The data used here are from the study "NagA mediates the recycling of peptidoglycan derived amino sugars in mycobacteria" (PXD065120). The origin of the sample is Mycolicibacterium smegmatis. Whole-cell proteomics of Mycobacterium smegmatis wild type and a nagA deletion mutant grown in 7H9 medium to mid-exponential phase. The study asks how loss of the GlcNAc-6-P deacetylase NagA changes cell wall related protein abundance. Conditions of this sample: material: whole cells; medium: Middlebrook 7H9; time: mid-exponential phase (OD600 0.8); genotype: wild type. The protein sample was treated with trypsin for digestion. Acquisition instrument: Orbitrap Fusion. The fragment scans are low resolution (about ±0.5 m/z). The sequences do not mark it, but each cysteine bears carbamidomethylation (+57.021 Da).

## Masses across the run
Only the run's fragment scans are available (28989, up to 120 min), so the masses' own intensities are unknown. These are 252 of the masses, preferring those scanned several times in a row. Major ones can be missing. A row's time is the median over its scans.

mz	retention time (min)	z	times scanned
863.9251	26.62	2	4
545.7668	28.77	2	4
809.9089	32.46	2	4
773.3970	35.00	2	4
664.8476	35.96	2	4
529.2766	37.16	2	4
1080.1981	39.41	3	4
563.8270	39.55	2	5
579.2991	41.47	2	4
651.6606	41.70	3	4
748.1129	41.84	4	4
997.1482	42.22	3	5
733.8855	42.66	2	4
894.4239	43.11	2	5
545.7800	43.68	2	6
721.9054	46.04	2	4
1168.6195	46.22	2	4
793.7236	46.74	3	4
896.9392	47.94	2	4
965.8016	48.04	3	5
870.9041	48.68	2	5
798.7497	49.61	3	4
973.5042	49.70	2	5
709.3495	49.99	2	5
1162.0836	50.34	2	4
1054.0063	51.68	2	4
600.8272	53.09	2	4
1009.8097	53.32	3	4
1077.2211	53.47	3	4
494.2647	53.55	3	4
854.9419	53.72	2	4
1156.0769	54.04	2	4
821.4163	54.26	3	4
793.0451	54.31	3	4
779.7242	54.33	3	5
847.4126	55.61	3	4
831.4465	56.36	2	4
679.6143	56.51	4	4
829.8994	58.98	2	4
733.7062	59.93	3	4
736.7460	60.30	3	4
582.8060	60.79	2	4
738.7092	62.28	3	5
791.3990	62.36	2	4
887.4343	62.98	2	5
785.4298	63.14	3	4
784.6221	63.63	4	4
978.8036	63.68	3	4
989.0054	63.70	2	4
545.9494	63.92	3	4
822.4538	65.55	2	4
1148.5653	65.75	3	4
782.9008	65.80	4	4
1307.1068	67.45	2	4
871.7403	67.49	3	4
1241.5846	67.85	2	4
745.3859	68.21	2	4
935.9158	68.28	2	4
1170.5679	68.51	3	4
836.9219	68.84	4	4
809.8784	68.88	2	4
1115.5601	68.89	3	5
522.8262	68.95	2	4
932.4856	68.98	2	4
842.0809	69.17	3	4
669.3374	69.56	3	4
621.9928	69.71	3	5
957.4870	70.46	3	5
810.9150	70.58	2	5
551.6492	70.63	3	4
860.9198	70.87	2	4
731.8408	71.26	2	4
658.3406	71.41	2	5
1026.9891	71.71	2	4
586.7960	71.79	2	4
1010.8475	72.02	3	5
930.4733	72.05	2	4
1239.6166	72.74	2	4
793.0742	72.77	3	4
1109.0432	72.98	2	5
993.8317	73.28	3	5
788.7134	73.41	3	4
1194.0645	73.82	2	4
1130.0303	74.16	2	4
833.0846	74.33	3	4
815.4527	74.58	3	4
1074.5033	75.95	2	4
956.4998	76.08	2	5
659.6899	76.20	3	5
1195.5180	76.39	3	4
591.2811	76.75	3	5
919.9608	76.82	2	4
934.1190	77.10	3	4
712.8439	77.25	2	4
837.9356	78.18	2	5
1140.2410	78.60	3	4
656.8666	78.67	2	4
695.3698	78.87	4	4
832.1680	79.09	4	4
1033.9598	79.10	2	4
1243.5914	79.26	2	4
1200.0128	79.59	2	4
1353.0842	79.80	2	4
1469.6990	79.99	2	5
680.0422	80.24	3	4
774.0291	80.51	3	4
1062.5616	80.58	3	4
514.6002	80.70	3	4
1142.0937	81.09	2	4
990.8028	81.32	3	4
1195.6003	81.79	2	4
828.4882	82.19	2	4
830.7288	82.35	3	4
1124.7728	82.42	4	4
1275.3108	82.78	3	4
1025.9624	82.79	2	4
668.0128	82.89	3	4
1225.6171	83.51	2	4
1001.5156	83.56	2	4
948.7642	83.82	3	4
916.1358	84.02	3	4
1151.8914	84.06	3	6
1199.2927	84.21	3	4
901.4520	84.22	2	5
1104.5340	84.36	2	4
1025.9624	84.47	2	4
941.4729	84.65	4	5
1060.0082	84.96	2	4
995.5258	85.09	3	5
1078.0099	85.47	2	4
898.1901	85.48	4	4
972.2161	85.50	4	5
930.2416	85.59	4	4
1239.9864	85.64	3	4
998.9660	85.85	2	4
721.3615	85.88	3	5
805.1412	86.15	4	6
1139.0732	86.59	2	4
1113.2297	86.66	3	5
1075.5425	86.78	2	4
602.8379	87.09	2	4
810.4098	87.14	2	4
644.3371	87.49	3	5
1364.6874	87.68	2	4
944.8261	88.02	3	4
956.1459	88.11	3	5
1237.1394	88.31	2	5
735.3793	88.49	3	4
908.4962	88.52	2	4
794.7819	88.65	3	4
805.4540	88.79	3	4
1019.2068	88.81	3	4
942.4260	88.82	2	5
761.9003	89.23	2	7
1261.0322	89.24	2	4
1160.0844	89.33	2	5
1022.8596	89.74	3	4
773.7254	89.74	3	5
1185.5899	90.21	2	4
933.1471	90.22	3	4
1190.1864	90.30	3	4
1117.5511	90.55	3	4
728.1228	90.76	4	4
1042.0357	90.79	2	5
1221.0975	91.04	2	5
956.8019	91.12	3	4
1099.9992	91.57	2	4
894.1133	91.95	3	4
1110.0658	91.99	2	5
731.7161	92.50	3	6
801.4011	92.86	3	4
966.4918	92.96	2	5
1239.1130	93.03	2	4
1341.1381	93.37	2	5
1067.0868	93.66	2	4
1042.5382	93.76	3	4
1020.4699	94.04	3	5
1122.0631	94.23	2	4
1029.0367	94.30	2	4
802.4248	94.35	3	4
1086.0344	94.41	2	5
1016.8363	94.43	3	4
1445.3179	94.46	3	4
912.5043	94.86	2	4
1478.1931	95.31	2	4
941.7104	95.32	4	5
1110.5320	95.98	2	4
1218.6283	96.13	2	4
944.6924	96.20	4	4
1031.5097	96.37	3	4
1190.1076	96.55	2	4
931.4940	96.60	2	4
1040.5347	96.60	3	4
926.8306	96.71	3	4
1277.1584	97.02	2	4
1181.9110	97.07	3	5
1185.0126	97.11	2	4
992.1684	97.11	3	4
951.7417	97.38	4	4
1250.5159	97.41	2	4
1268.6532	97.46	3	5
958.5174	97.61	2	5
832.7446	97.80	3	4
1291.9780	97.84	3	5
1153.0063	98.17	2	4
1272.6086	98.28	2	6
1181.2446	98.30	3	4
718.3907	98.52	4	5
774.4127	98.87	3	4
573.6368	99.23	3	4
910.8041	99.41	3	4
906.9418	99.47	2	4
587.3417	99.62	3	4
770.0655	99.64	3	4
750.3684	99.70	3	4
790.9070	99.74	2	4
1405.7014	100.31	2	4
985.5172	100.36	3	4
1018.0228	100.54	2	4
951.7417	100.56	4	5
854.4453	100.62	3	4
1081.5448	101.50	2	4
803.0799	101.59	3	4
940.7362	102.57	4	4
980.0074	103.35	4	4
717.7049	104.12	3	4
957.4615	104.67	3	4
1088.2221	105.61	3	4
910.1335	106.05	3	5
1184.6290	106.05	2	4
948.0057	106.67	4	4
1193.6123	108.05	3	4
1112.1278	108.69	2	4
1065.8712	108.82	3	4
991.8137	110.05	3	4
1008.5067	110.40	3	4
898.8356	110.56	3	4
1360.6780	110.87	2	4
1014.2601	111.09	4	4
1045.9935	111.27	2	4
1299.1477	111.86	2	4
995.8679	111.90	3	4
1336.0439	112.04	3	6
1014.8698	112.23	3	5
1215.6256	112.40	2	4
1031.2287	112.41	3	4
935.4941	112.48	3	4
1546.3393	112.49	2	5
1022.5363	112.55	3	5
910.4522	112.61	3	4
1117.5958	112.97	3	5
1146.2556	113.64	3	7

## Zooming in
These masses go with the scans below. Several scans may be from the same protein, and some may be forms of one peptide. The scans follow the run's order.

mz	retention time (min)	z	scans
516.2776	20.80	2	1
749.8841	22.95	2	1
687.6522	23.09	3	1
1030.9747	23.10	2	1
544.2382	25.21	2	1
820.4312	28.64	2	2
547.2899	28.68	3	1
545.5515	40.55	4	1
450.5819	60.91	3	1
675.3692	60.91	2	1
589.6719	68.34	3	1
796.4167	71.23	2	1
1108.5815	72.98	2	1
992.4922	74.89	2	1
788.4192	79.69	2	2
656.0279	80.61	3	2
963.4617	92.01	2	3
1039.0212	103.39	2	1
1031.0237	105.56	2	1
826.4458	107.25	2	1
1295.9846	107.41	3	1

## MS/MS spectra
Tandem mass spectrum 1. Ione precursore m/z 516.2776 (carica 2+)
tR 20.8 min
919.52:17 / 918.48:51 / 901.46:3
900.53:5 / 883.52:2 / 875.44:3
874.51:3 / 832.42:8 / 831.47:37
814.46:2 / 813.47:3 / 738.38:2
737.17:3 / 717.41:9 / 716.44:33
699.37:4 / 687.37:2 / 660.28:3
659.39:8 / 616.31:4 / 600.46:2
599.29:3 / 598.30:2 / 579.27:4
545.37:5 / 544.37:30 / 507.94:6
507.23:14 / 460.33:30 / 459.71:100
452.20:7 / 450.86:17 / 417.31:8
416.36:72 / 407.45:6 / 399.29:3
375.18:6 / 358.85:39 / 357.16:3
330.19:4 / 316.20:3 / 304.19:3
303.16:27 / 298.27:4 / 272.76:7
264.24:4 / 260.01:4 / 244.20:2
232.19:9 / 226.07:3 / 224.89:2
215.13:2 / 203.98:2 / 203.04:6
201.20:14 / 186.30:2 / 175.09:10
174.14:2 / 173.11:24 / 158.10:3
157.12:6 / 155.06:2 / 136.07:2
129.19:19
Top hit: ISDGDKLAGR
Probability correct: 99%
From: DNA-directed RNA polymerase subunit beta (rpoB, P60281)
Assigned peaks: 157.12 y1-H2O; 173.11 a2; 175.09 y1; 201.20 b2; 215.13 y2-NH3; 232.19 y2; 272.76 y5++; 298.27 b3-H2O; 303.16 y3; 316.20 b3; 330.19 y6++; 358.85 y7++; 399.29 y4-NH3; 416.36 y4 or y8++; 450.86 y9-H2O++; 459.71 y9++; 507.23 p-H2O++; 544.37 y5; 545.37 y5 isotope; 598.30 b6-H2O; 599.29 b6-NH3; 616.31 b6; 659.39 y6; 660.28 y6 isotope; 699.37 y7-NH3; 716.44 y7; 717.41 y7 isotope; 813.47 y8-H2O; 831.47 y8; 832.42 y8 isotope; 900.53 y9-H2O; 918.48 y9; 919.52 y9 isotope

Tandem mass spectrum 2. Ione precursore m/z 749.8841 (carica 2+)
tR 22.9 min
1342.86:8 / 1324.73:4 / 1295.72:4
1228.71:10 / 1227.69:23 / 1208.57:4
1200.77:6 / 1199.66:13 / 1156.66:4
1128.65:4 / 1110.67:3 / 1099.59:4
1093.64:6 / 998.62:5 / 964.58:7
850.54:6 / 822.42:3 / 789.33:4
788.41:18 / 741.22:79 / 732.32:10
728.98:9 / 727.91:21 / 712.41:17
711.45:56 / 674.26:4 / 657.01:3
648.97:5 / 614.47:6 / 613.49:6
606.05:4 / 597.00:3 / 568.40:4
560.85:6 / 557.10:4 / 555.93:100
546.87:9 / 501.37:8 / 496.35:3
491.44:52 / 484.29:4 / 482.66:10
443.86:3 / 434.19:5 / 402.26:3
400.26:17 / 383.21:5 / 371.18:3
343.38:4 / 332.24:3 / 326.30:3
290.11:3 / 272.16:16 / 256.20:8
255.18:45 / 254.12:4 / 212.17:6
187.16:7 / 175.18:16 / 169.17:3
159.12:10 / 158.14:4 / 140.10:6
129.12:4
Top hit: VSSDENRPLTGAPR
Probability correct: 99%
From: RNA helicase (rhlE, I7G5C3)
Assigned peaks: 158.14 y1-NH3; 159.12 a2; 169.17 b2-H2O; 175.18 y1; 187.16 b2; 254.12 y2-H2O; 255.18 y2-NH3; 272.16 y2; 326.30 y3-NH3; 343.38 y3; 371.18 b4-H2O; 383.21 y4-NH3; 400.26 y4; 484.29 y5-NH3; 491.44 y9++; 501.37 y5; 546.87 y10-H2O++; 555.93 y10++; 613.49 y11++; 657.01 y12++; 711.45 y7; 712.41 y7 isotope; 741.22 p-H2O++; 788.41 b7; 789.33 b7 isotope; 850.54 y8-NH3; 964.58 y9-NH3; 998.62 b9; 1093.64 y10-NH3; 1099.59 b10; 1110.67 y10; 1128.65 a11; 1156.66 b11; 1199.66 a12; 1208.57 y11-NH3; 1227.69 b12; 1228.71 b12 isotope; 1295.72 y12-NH3; 1324.73 b13

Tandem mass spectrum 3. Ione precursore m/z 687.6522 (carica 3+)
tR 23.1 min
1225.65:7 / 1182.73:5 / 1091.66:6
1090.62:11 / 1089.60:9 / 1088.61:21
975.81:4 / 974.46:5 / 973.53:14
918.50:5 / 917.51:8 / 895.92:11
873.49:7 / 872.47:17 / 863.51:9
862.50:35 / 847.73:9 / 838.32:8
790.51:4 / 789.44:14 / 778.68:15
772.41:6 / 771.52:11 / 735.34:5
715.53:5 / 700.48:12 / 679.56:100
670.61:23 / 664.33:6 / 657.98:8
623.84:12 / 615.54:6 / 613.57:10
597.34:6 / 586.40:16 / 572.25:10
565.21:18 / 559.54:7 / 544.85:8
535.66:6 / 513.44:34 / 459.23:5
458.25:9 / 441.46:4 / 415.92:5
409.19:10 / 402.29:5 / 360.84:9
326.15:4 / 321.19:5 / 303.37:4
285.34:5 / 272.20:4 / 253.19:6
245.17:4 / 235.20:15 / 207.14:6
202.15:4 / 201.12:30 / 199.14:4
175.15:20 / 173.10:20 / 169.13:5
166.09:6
Top hit: AEAPHSAATHDTTAQYAYR
Probability correct: 99%
From: RNA helicase (rhlE, I7G5C3)
Assigned peaks: 173.10 a2; 175.15 y1; 201.12 b2; 272.20 b3; 321.19 y2-NH3; 409.19 y3; 513.44 y14-H2O+++; 544.85 y9++ or b11++; 565.21 y15+++ or a6; 572.25 y4; 586.40 b12-H2O++; 613.57 y10++; 700.48 y5; 735.34 b8; 771.52 y6; 772.41 y6 isotope; 778.68 y14++; 862.50 b17++; 872.47 y7; 873.49 y7 isotope; 973.53 y8 or b10; 1088.61 y9 or b11; 1225.65 y10

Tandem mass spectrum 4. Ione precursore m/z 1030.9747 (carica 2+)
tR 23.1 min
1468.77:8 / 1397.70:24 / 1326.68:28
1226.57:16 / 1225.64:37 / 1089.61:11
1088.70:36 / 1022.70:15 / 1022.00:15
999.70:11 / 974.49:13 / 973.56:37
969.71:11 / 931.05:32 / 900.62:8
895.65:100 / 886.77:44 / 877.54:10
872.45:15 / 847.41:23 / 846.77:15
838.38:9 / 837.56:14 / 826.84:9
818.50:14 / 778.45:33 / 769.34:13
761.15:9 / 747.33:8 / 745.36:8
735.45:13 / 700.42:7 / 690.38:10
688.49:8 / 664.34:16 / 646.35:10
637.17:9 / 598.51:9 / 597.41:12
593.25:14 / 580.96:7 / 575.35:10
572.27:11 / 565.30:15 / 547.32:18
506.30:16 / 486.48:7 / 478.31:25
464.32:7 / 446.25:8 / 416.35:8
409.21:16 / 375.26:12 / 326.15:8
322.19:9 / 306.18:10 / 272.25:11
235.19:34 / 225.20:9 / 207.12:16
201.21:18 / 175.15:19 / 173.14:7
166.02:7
The same neutral mass as scan 3, at another charge and at about the same time. Shared peaks include that scan's b8, y1, y3, y4, y5, y7, y10 and y14++.
Top hit: AEAPHSAATHDTTAQYAYR
Probability correct: 99%
From: RNA helicase (rhlE, I7G5C3)
Assigned peaks: 173.14 a2; 175.15 y1; 201.21 b2; 272.25 b3; 409.21 y3; 478.31 a5; 506.30 b5; 565.30 a6; 572.27 y4; 575.35 b6-H2O; 593.25 b6; 646.35 b7-H2O; 664.34 b7; 690.38 y12-H2O++; 700.42 y5; 735.45 b8; 745.36 b15++; 778.45 y14++; 872.45 y7; 886.77 y16-H2O++; 895.65 y16++; 931.05 y17++; 973.56 y8 or b10; 1022.00 p-H2O++; 1088.70 y9; 1089.61 y9 isotope; 1225.64 y10; 1226.57 y10 isotope; 1326.68 y11; 1397.70 y12; 1468.77 y13

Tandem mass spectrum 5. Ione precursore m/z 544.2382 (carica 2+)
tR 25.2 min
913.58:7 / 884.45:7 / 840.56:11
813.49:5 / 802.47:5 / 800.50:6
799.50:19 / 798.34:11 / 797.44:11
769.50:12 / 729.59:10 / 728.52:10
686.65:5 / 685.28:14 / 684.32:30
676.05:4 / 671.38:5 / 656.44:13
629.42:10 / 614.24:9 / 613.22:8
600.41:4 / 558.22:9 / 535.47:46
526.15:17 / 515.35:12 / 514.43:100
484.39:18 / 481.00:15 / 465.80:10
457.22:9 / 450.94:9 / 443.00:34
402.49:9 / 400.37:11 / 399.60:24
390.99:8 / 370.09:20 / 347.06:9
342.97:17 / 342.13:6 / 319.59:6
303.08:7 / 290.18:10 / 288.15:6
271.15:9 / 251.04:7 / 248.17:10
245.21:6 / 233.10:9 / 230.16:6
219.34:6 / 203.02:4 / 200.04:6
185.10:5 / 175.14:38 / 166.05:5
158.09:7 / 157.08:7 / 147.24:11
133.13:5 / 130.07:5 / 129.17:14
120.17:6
Top hit: unknown

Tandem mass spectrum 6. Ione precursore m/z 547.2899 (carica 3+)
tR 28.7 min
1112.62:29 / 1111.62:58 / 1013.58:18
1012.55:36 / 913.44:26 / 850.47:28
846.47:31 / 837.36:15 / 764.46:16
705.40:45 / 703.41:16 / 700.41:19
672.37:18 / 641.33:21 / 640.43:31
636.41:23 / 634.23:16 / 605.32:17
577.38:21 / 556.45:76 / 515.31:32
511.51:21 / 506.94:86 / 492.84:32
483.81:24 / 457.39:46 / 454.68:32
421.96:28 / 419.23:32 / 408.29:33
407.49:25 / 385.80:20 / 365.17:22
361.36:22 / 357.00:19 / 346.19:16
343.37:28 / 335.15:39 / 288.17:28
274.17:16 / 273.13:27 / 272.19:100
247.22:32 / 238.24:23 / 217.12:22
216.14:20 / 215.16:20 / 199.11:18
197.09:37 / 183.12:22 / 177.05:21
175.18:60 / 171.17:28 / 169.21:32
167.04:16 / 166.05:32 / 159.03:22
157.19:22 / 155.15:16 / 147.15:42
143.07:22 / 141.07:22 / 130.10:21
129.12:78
Top hit: VASGPVHGAHVVPAPSAS
Probability correct: 99%
From: 4-diphosphocytidyl-2-C-methyl-D-erythritol kinase (ispE, A0R3D7)
Assigned peaks: 143.07 a2; 159.03 y2-H2O; 171.17 b2; 177.05 y2; 361.36 y4; 457.39 b10++; 506.94 b11++; 556.45 b12++; 605.32 b13++; 640.43 b14++; 705.40 b8; 913.44 b10; 1012.55 b11; 1013.58 b11 isotope; 1111.62 b12; 1112.62 b12 isotope

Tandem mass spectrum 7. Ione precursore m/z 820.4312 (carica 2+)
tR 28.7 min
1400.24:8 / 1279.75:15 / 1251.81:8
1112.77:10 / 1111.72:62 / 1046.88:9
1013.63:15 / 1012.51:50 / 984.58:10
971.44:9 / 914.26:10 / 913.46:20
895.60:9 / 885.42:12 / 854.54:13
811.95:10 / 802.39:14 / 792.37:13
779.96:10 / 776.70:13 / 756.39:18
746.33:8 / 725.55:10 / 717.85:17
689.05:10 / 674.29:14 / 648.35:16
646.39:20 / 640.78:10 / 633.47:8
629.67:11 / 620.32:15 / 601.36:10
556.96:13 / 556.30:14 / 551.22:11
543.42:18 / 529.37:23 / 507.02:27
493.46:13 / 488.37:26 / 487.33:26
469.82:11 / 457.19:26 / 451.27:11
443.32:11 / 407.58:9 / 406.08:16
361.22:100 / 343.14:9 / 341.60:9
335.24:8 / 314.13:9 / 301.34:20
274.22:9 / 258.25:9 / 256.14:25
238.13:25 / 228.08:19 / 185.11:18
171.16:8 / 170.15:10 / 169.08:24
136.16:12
Same neutral mass as scan 6, in a different charge state and at about the same time. The peaks in common include that scan's b2, b10, b11, b12 and y4.
Top hit: VASGPVHGAHVVPAPSAS
Probability correct: 99%
From: 4-diphosphocytidyl-2-C-methyl-D-erythritol kinase (ispE, A0R3D7)
Assigned peaks: 171.16 b2; 258.25 b3; 361.22 y4; 529.37 y6; 556.30 b12++ or y12-H2O++; 620.32 a7; 648.35 b7; 689.05 b15++; 913.46 b10; 914.26 b10 isotope; 984.58 a11; 1012.51 b11; 1013.63 b11 isotope; 1111.72 b12; 1112.77 b12 isotope; 1251.81 a14; 1279.75 b14

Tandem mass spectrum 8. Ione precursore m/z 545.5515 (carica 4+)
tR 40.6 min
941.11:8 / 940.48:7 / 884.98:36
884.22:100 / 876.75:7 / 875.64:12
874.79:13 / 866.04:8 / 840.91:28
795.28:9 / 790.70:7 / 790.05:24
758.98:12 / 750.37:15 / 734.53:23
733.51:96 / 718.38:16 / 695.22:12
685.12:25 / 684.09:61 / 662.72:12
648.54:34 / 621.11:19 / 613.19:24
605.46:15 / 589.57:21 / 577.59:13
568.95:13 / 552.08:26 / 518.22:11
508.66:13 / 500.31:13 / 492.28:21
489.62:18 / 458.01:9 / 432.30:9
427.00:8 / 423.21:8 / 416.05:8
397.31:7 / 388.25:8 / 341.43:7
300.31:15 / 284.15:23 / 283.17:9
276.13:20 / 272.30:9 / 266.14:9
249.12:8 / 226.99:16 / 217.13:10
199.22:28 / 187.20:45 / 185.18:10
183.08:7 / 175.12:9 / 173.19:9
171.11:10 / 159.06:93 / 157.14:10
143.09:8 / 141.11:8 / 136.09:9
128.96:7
Top hit: SVIISTLVAAAHHEHANRPR
Probability correct: 99%
From: Propionyl-CoA carboxylase (MSMEI_6399, I7FNF9)
Assigned peaks: 157.14 y1-H2O; 159.06 a2; 175.12 y1; 187.20 b2; 272.30 y2 or a3; 300.31 b3; 489.62 y13+++; 500.31 b5; 613.19 y5 or y10++; 648.54 y11++; 684.09 y12++; 733.51 y13++; 750.37 y6; 790.05 y14++; 840.91 y15++; 884.22 y16++; 940.48 y17++

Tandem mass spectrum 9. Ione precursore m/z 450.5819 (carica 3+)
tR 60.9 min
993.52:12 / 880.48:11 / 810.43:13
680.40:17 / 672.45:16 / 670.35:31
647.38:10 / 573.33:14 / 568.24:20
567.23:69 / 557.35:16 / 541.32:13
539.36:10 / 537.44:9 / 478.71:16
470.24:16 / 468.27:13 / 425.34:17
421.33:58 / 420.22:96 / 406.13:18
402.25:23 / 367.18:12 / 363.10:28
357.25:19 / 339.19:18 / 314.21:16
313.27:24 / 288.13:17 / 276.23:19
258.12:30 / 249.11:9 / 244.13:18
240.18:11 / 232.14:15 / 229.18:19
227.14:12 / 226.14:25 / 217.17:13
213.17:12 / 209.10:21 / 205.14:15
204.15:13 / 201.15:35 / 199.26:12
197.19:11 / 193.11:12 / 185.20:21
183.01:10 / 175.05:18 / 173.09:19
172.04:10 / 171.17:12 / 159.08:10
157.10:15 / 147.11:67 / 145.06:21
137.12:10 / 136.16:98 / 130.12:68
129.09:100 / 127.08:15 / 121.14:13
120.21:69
Top hit: LDKLAELFGSEK
Probability correct: 99%
From: Ribosome-binding ATPase YchF (ychF, A0R2T0)
Assigned peaks: 120.21 Imm-F; 129.09 y1-H2O; 147.11 y1; 201.15 a2; 229.18 b2; 258.12 y2-H2O; 276.23 y2; 339.19 b3-H2O; 357.25 b3; 363.10 y3; 420.22 y4; 470.24 b4; 541.32 b5; 567.23 y5; 568.24 y5 isotope; 670.35 b6; 680.40 y6; 880.48 y8; 993.52 y9

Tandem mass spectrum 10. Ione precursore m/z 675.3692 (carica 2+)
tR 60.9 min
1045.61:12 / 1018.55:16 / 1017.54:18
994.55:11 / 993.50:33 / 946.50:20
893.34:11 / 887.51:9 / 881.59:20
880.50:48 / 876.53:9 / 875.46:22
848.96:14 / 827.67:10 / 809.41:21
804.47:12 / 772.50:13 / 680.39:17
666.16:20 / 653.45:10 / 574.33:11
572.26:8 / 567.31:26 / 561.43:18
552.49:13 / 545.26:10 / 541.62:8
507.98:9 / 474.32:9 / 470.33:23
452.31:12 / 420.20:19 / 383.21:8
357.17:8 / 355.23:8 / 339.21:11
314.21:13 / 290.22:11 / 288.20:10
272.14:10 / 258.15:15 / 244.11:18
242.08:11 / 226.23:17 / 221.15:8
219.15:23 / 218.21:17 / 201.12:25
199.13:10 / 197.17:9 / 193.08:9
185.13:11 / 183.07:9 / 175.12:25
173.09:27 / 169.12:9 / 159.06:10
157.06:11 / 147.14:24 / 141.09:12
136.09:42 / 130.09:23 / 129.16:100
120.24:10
Same neutral mass as scan 9, in a different charge state and at about the same time. The peaks in common include scan 9's b3, b4, y1, y4, y5, y6, y8 and y9.
Top hit: LDKLAELFGSEK
Probability correct: 99%
From: Ribosome-binding ATPase YchF (ychF, A0R2T0)
Assigned peaks: 120.24 Imm-F; 129.16 y1-H2O; 147.14 y1; 201.12 a2; 258.15 y2-H2O; 339.21 b3-H2O; 357.17 b3; 420.20 y4; 452.31 b4-H2O; 470.33 b4; 561.43 y10++; 567.31 y5; 653.45 b6-NH3; 680.39 y6; 809.41 y7; 880.50 y8; 881.59 y8 isotope; 993.50 y9; 994.55 y9 isotope

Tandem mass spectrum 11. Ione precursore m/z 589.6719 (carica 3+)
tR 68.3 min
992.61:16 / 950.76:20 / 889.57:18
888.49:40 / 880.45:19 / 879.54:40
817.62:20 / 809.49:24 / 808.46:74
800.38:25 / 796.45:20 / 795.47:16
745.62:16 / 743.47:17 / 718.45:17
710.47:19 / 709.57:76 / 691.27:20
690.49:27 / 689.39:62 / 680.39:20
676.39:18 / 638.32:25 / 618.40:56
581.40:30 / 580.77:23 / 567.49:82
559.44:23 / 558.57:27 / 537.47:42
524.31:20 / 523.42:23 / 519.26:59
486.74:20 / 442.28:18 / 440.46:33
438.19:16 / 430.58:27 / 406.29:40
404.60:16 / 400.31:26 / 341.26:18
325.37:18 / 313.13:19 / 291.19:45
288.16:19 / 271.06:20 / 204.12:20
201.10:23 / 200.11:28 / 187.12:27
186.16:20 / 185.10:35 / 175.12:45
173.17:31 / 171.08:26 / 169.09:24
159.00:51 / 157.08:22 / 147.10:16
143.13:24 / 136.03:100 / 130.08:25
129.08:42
Top hit: KPVLEAAVAAQAVLDSGK
Probability correct: 99%
From: Ribosome-binding ATPase YchF (ychF, A0R2T0)
Assigned peaks: 129.08 y1-H2O; 147.10 y1; 187.12 y2-NH3; 204.12 y2; 291.19 y3; 325.37 b3; 406.29 y4; 440.46 b9++; 519.26 y5; 567.49 b5; 618.40 y6; 638.32 b6; 689.39 y7; 690.49 y7 isotope; 709.57 b7; 710.47 b7 isotope; 808.46 b8; 809.49 b8 isotope; 879.54 b9; 880.45 b9 isotope; 888.49 y9; 889.57 y9 isotope

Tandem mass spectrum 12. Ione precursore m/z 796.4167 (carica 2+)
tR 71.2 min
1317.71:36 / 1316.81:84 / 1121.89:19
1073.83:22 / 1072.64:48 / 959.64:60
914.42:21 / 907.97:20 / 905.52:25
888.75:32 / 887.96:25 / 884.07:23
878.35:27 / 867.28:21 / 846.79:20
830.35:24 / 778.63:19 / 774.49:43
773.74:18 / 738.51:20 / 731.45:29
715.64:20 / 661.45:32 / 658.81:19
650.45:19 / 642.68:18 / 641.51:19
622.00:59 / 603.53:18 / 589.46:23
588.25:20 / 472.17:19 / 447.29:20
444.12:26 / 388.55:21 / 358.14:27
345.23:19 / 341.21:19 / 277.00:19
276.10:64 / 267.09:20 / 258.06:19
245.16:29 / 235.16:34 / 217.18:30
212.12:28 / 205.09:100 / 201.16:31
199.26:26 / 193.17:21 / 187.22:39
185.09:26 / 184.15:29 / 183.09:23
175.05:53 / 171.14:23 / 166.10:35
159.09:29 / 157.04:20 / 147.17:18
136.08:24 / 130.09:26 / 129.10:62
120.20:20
Top hit: M[Oxidation]GAPFLANIGTASAVR
Probability correct: 99%
From: Tripeptidyl-peptidase B Serine peptidase MEROPS family S33 (MSMEI_4194, I7GBS9)
Assigned peaks: 120.20 Imm-F; 175.05 y1; 205.09 b2; 258.06 b3-H2O; 276.10 b3; 345.23 y3; 661.45 y7; 774.49 y8; 914.42 b9-NH3; 959.64 y10; 1072.64 y11; 1073.83 y11 isotope; 1316.81 y13; 1317.71 y13 isotope

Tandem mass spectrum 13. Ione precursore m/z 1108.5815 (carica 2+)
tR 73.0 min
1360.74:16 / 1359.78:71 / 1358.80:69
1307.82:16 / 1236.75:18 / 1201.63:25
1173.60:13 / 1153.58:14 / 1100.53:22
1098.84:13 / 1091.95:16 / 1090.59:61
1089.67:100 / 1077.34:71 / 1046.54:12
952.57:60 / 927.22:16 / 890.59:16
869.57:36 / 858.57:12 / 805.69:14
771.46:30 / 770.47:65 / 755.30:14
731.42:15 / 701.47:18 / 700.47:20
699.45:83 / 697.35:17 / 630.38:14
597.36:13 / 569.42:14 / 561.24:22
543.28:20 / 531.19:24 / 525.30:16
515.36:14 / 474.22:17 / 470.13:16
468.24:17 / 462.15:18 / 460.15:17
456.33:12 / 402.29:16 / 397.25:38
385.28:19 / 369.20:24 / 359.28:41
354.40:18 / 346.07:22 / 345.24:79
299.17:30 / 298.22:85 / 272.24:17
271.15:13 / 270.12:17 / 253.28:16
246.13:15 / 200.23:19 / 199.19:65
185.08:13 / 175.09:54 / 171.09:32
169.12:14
Top hit: VVVVSTTGDPATPYQAGVDLAR
Probability correct: 99%
From: Tripeptidyl-peptidase B Serine peptidase MEROPS family S33 (MSMEI_4194, I7GBS9)
Assigned peaks: 171.09 a2; 175.09 y1; 199.19 b2; 246.13 y2; 270.12 a3; 298.22 b3; 359.28 y3; 369.20 a4; 397.25 b4; 456.33 a5 or y4-H2O; 474.22 y4; 630.38 y6; 858.57 b9; 1089.67 y10; 1090.59 y10 isotope; 1173.60 y11-NH3; 1358.80 y13

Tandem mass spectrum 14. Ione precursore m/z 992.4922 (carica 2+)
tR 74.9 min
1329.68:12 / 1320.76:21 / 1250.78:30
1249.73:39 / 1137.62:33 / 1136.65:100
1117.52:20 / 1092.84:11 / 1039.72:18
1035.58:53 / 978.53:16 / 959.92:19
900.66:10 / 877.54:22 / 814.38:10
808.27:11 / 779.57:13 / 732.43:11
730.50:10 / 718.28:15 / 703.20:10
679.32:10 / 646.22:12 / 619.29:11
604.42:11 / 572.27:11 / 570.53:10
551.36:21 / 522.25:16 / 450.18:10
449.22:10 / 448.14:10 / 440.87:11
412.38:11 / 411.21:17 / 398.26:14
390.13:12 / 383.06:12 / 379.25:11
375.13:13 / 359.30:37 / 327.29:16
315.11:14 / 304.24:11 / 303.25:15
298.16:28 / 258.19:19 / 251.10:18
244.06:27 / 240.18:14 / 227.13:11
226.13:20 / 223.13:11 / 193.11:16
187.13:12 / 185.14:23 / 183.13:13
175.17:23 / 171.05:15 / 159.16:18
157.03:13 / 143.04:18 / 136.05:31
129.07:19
Top hit: GLSYQDAITGTGNALYSPR
Probability correct: 99%
From: Tripeptidyl-peptidase B Serine peptidase MEROPS family S33 (MSMEI_4194, I7GBS9)
Assigned peaks: 136.05 Imm-Y; 171.05 b2; 175.17 y1; 240.18 b3-H2O; 258.19 b3; 359.30 y3; 522.25 y4; 877.54 y8; 978.53 y9; 1035.58 y10; 1136.65 y11; 1137.62 y11 isotope; 1249.73 y12; 1250.78 y12 isotope; 1320.76 y13

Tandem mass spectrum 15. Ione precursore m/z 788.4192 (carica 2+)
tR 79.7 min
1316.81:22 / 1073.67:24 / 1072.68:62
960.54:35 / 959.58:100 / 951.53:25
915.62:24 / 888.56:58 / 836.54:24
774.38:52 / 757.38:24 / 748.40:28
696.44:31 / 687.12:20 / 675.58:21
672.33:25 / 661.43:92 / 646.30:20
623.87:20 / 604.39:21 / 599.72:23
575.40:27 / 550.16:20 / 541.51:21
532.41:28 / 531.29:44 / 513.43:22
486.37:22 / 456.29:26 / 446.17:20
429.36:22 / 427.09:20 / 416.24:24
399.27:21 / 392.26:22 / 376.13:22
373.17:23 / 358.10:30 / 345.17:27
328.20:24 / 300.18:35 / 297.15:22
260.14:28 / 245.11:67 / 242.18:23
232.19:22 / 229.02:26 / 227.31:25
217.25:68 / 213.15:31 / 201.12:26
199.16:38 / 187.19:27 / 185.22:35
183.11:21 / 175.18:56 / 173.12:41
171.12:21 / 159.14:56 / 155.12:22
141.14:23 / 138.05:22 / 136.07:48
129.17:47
Relative to scan 12, this peptide measures about 15.99 Da lighter. Shared peaks include that scan's y1, y3, y7, y8, y10, y11 and y13. Moved by the same mass: that scan's b3 to 260.14.
Top hit: MGAPFLANIGTASAVR
Probability correct: 99%
From: Tripeptidyl-peptidase B Serine peptidase MEROPS family S33 (MSMEI_4194, I7GBS9)
Assigned peaks: 171.12 b2-H2O; 175.18 y1; 232.19 a3; 242.18 b3-H2O; 260.14 b3; 328.20 y3-NH3; 345.17 y3; 486.37 y5-NH3 or b5-H2O; 604.39 y6; 661.43 y7; 774.38 y8; 888.56 y9; 915.62 b9; 959.58 y10; 960.54 y10 isotope; 1072.68 y11; 1316.81 y13

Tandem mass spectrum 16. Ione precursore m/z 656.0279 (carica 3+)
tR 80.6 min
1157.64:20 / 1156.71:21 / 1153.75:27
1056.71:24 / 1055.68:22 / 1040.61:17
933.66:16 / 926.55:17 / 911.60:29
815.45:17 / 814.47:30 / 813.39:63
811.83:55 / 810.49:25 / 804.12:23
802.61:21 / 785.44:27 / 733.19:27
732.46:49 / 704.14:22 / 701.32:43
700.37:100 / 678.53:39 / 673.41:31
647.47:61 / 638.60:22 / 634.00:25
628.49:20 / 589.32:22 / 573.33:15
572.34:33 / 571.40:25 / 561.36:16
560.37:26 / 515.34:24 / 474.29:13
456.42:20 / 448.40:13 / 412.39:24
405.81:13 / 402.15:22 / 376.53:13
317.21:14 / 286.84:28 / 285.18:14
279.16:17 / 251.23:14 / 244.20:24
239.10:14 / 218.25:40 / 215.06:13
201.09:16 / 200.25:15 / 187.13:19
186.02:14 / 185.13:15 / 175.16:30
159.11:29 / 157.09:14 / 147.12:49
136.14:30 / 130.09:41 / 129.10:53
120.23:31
Top hit: RMNIGQILETHLGWVAK
Probability correct: 99%
From: DNA-directed RNA polymerase subunit beta (rpoB, P60281)
Assigned peaks: 129.10 a1 or y1-H2O; 147.12 y1; 159.11 Imm-W; 218.25 y2; 286.84 b5++; 317.21 y3; 402.15 b3; 405.81 y7++; 456.42 y8++; 515.34 b4; 560.37 y5; 572.34 b5; 573.33 b5 isotope; 634.00 y11++; 638.60 b11-H2O++; 647.47 b11++; 673.41 y6; 700.37 b6; 701.32 b6 isotope; 704.14 b12++; 732.46 b13++; 785.44 a7; 810.49 y7; 813.39 b7; 814.47 b7 isotope; 911.60 y8; 926.55 b8; 1040.61 y9; 1055.68 b9; 1153.75 y10; 1156.71 b10

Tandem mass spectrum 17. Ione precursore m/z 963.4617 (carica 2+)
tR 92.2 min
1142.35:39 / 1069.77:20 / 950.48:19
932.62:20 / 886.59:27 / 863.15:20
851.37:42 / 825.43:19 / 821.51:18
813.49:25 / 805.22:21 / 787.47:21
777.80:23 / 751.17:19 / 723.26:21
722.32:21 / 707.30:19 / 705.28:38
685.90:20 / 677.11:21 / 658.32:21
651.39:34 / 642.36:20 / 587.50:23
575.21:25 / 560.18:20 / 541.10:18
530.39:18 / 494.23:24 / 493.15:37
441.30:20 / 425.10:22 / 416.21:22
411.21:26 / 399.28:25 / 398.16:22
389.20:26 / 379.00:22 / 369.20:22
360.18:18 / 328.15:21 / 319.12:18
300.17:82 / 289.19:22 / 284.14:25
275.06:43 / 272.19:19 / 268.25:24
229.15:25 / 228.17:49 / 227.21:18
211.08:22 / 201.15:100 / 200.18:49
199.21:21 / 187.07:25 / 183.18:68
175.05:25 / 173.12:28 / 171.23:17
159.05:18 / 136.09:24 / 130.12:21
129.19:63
Top hit: AEVVSFDDLVEAGSM[Oxidation]AAAK
Probability correct: 99%
From: Ribosome-binding ATPase YchF (ychF, A0R2T0)
Assigned peaks: 129.19 y1-H2O; 173.12 a2; 183.18 b2-H2O; 200.18 y2-H2O; 201.15 b2; 272.19 a3 or y3-NH3; 289.19 y3; 300.17 b3; 360.18 y4; 399.28 b4; 651.39 y7; 722.32 y8; 851.37 y9; 950.48 y10

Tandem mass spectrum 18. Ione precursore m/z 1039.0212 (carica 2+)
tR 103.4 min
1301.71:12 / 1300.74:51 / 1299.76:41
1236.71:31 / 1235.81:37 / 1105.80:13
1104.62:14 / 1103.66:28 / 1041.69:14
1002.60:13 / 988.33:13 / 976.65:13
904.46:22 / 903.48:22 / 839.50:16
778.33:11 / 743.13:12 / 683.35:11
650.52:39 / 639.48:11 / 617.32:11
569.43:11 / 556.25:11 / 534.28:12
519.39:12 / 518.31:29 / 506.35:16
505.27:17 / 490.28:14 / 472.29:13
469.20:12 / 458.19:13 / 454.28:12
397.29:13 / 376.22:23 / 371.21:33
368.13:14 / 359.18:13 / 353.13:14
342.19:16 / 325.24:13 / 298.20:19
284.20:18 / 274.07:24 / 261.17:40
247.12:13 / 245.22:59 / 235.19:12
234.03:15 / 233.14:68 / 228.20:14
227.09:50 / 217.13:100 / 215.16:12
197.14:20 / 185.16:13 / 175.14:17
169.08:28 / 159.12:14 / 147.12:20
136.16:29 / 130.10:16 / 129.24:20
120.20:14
Top hit: SGEPFPYPVTVGYM[Oxidation]YILK
Probability correct: 99%
From: DNA-directed RNA polymerase subunit beta (rpoB, P60281)
Assigned peaks: 120.20 Imm-F; 129.24 y1-H2O; 136.16 Imm-Y; 147.12 y1; 274.07 b3; 353.13 b4-H2O; 371.21 b4; 490.28 a5; 518.31 b5; 650.52 y11++; 683.35 y5; 778.33 b7; 903.48 y7; 1002.60 y8; 1103.66 y9; 1104.62 y9 isotope; 1299.76 y11

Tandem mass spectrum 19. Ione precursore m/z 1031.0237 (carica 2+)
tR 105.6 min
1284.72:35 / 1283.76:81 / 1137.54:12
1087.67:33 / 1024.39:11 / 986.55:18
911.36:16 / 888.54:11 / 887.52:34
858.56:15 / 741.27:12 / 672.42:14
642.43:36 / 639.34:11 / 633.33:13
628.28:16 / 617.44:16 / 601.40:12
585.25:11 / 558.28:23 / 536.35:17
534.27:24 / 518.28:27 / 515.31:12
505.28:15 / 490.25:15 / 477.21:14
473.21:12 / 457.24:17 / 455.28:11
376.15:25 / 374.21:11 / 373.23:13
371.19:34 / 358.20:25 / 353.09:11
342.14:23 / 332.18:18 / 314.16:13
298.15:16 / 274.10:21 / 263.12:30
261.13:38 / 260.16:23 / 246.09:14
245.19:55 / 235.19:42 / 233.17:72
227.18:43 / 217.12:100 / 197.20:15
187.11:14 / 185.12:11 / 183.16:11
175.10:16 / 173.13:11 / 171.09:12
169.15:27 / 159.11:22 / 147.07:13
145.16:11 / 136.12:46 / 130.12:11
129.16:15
Relative to scan 18, the neutral mass is about 15.99 Da lighter. Shared peaks include scan 18's b3, b4, b5 and y1. Moved by the same mass, divided by the ion's charge: that scan's y7 to 887.52, y8 to 986.55, y9 to 1087.67, y11 to 1283.76, y11++ to 642.43.
Top hit: SGEPFPYPVTVGYMYILK
Probability correct: 99%
From: DNA-directed RNA polymerase subunit beta (rpoB, P60281)
Assigned peaks: 129.16 y1-H2O; 136.12 Imm-Y; 145.16 b2; 147.07 y1; 260.16 y2; 274.10 b3; 353.09 b4-H2O; 371.19 b4; 373.23 y3; 490.25 a5; 518.28 b5; 536.35 y4; 642.43 y11++; 887.52 y7; 888.54 y7 isotope; 986.55 y8; 1087.67 y9; 1283.76 y11; 1284.72 y11 isotope

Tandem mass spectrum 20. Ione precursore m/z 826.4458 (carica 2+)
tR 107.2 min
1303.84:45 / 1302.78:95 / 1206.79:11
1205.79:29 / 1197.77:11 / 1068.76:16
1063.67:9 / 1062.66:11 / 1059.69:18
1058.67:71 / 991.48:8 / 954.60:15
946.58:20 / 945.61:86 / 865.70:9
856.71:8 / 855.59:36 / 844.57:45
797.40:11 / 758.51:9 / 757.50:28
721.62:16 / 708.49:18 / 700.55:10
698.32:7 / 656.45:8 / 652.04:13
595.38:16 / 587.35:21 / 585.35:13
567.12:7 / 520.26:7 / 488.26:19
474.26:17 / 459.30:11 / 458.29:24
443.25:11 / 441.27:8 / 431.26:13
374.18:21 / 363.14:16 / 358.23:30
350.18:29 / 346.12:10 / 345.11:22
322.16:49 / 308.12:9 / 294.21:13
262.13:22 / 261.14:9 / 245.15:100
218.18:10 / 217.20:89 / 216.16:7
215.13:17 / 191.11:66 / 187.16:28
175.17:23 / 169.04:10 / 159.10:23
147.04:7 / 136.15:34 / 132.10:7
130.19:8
Top hit: YWPFLTSGLLGLER
Probability correct: 99%
From: Tripeptidyl-peptidase B Serine peptidase MEROPS family S33 (MSMEI_4194, I7GBS9)
Assigned peaks: 159.10 Imm-W; 175.17 y1; 322.16 a2; 350.18 b2; 474.26 y4; 587.35 y5; 652.04 y12++; 700.55 y6; 757.50 y7; 758.51 y7 isotope; 844.57 y8; 945.61 y9; 946.58 y9 isotope; 1058.67 y10; 1059.69 y10 isotope; 1205.79 y11; 1206.79 y11 isotope; 1302.78 y12; 1303.84 y12 isotope

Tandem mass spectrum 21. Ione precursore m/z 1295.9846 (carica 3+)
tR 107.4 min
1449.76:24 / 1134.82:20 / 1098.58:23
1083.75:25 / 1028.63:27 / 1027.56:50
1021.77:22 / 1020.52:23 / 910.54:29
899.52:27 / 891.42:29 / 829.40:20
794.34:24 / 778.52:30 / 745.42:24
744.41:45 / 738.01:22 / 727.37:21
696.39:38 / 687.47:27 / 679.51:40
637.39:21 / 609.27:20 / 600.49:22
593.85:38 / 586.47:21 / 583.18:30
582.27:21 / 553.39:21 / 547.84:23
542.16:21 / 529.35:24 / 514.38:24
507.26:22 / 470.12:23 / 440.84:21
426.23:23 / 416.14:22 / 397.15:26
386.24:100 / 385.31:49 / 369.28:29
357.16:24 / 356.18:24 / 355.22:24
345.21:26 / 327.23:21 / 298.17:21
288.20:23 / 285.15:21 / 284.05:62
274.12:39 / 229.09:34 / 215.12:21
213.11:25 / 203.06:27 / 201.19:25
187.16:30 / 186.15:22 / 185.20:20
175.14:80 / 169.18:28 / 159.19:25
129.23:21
Top hit: LPEELYSAPADSTVATPVFDGAQEGELAGLLGSTLPNR
Probability correct: 60%
From: DNA-directed RNA polymerase subunit beta (rpoB, P60281), if the peptide is right
Assigned peaks: 175.14 y1; 369.28 y3-NH3; 386.24 y3; 514.38 y10++; 582.27 b5; 593.85 b11++; 600.49 y5; 687.47 y6; 727.37 b6-H2O or y7-NH3; 744.41 y7; 1027.56 y10; 1028.63 y10 isotope; 1098.58 y11; 1449.76 b29-H2O++

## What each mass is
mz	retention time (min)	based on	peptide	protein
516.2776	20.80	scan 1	ISDGDKLAGR	rpoB
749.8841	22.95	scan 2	VSSDENRPLTGAPR	rhlE
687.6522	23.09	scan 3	AEAPHSAATHDTTAQYAYR	rhlE
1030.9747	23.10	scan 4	AEAPHSAATHDTTAQYAYR	rhlE
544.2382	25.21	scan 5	unassigned	-
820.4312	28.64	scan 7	VASGPVHGAHVVPAPSAS	ispE
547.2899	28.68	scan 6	VASGPVHGAHVVPAPSAS	ispE
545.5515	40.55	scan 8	SVIISTLVAAAHHEHANRPR	Propionyl-CoA carboxylase (I7FNF9)
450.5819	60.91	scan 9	LDKLAELFGSEK	ychF
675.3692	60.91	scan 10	LDKLAELFGSEK	ychF
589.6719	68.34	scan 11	KPVLEAAVAAQAVLDSGK	ychF
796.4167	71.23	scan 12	M[Oxidation]GAPFLANIGTASAVR	Tripeptidyl-peptidase B Serine peptidase MEROPS family S33 (I7GBS9)
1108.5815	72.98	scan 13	VVVVSTTGDPATPYQAGVDLAR	Tripeptidyl-peptidase B Serine peptidase MEROPS family S33 (I7GBS9)
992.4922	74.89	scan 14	GLSYQDAITGTGNALYSPR	Tripeptidyl-peptidase B Serine peptidase MEROPS family S33 (I7GBS9)
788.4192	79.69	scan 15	MGAPFLANIGTASAVR	Tripeptidyl-peptidase B Serine peptidase MEROPS family S33 (I7GBS9)
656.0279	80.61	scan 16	RMNIGQILETHLGWVAK	rpoB
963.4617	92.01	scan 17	AEVVSFDDLVEAGSM[Oxidation]AAAK	ychF
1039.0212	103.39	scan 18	SGEPFPYPVTVGYM[Oxidation]YILK	rpoB
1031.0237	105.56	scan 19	SGEPFPYPVTVGYMYILK	rpoB
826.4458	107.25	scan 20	YWPFLTSGLLGLER	Tripeptidyl-peptidase B Serine peptidase MEROPS family S33 (I7GBS9)
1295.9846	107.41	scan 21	LPEELYSAPADSTVATPVFDGAQEGELAGLLGSTLPNR (uncertain)	rpoB, if the peptide is right

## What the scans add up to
- Scans 1, 16, 18 and 19: 3 peptides of DNA-directed RNA polymerase subunit beta (rpoB, P60281). These scans cover residues 870-879, 916-932 and 1006-1023 of its 1169 residues. Scan 21 may belong here too.
- Scans 2, 3 and 4: 2 peptides of RNA helicase (rhlE, I7G5C3). These scans cover residues 80-93 and 232-250 of its 514 residues.
- Scans 9, 10, 11 and 17: 3 peptides of Ribosome-binding ATPase YchF (ychF, A0R2T0). These scans cover residues 51-62, 158-175 and 317-335 of its 368 residues.
- Scans 12, 13, 14, 15 and 20: 4 peptides of Tripeptidyl-peptidase B Serine peptidase MEROPS family S33 (MSMEI_4194, I7GBS9). These scans cover residues 195-210, 322-354 and 451-472 of its 516 residues.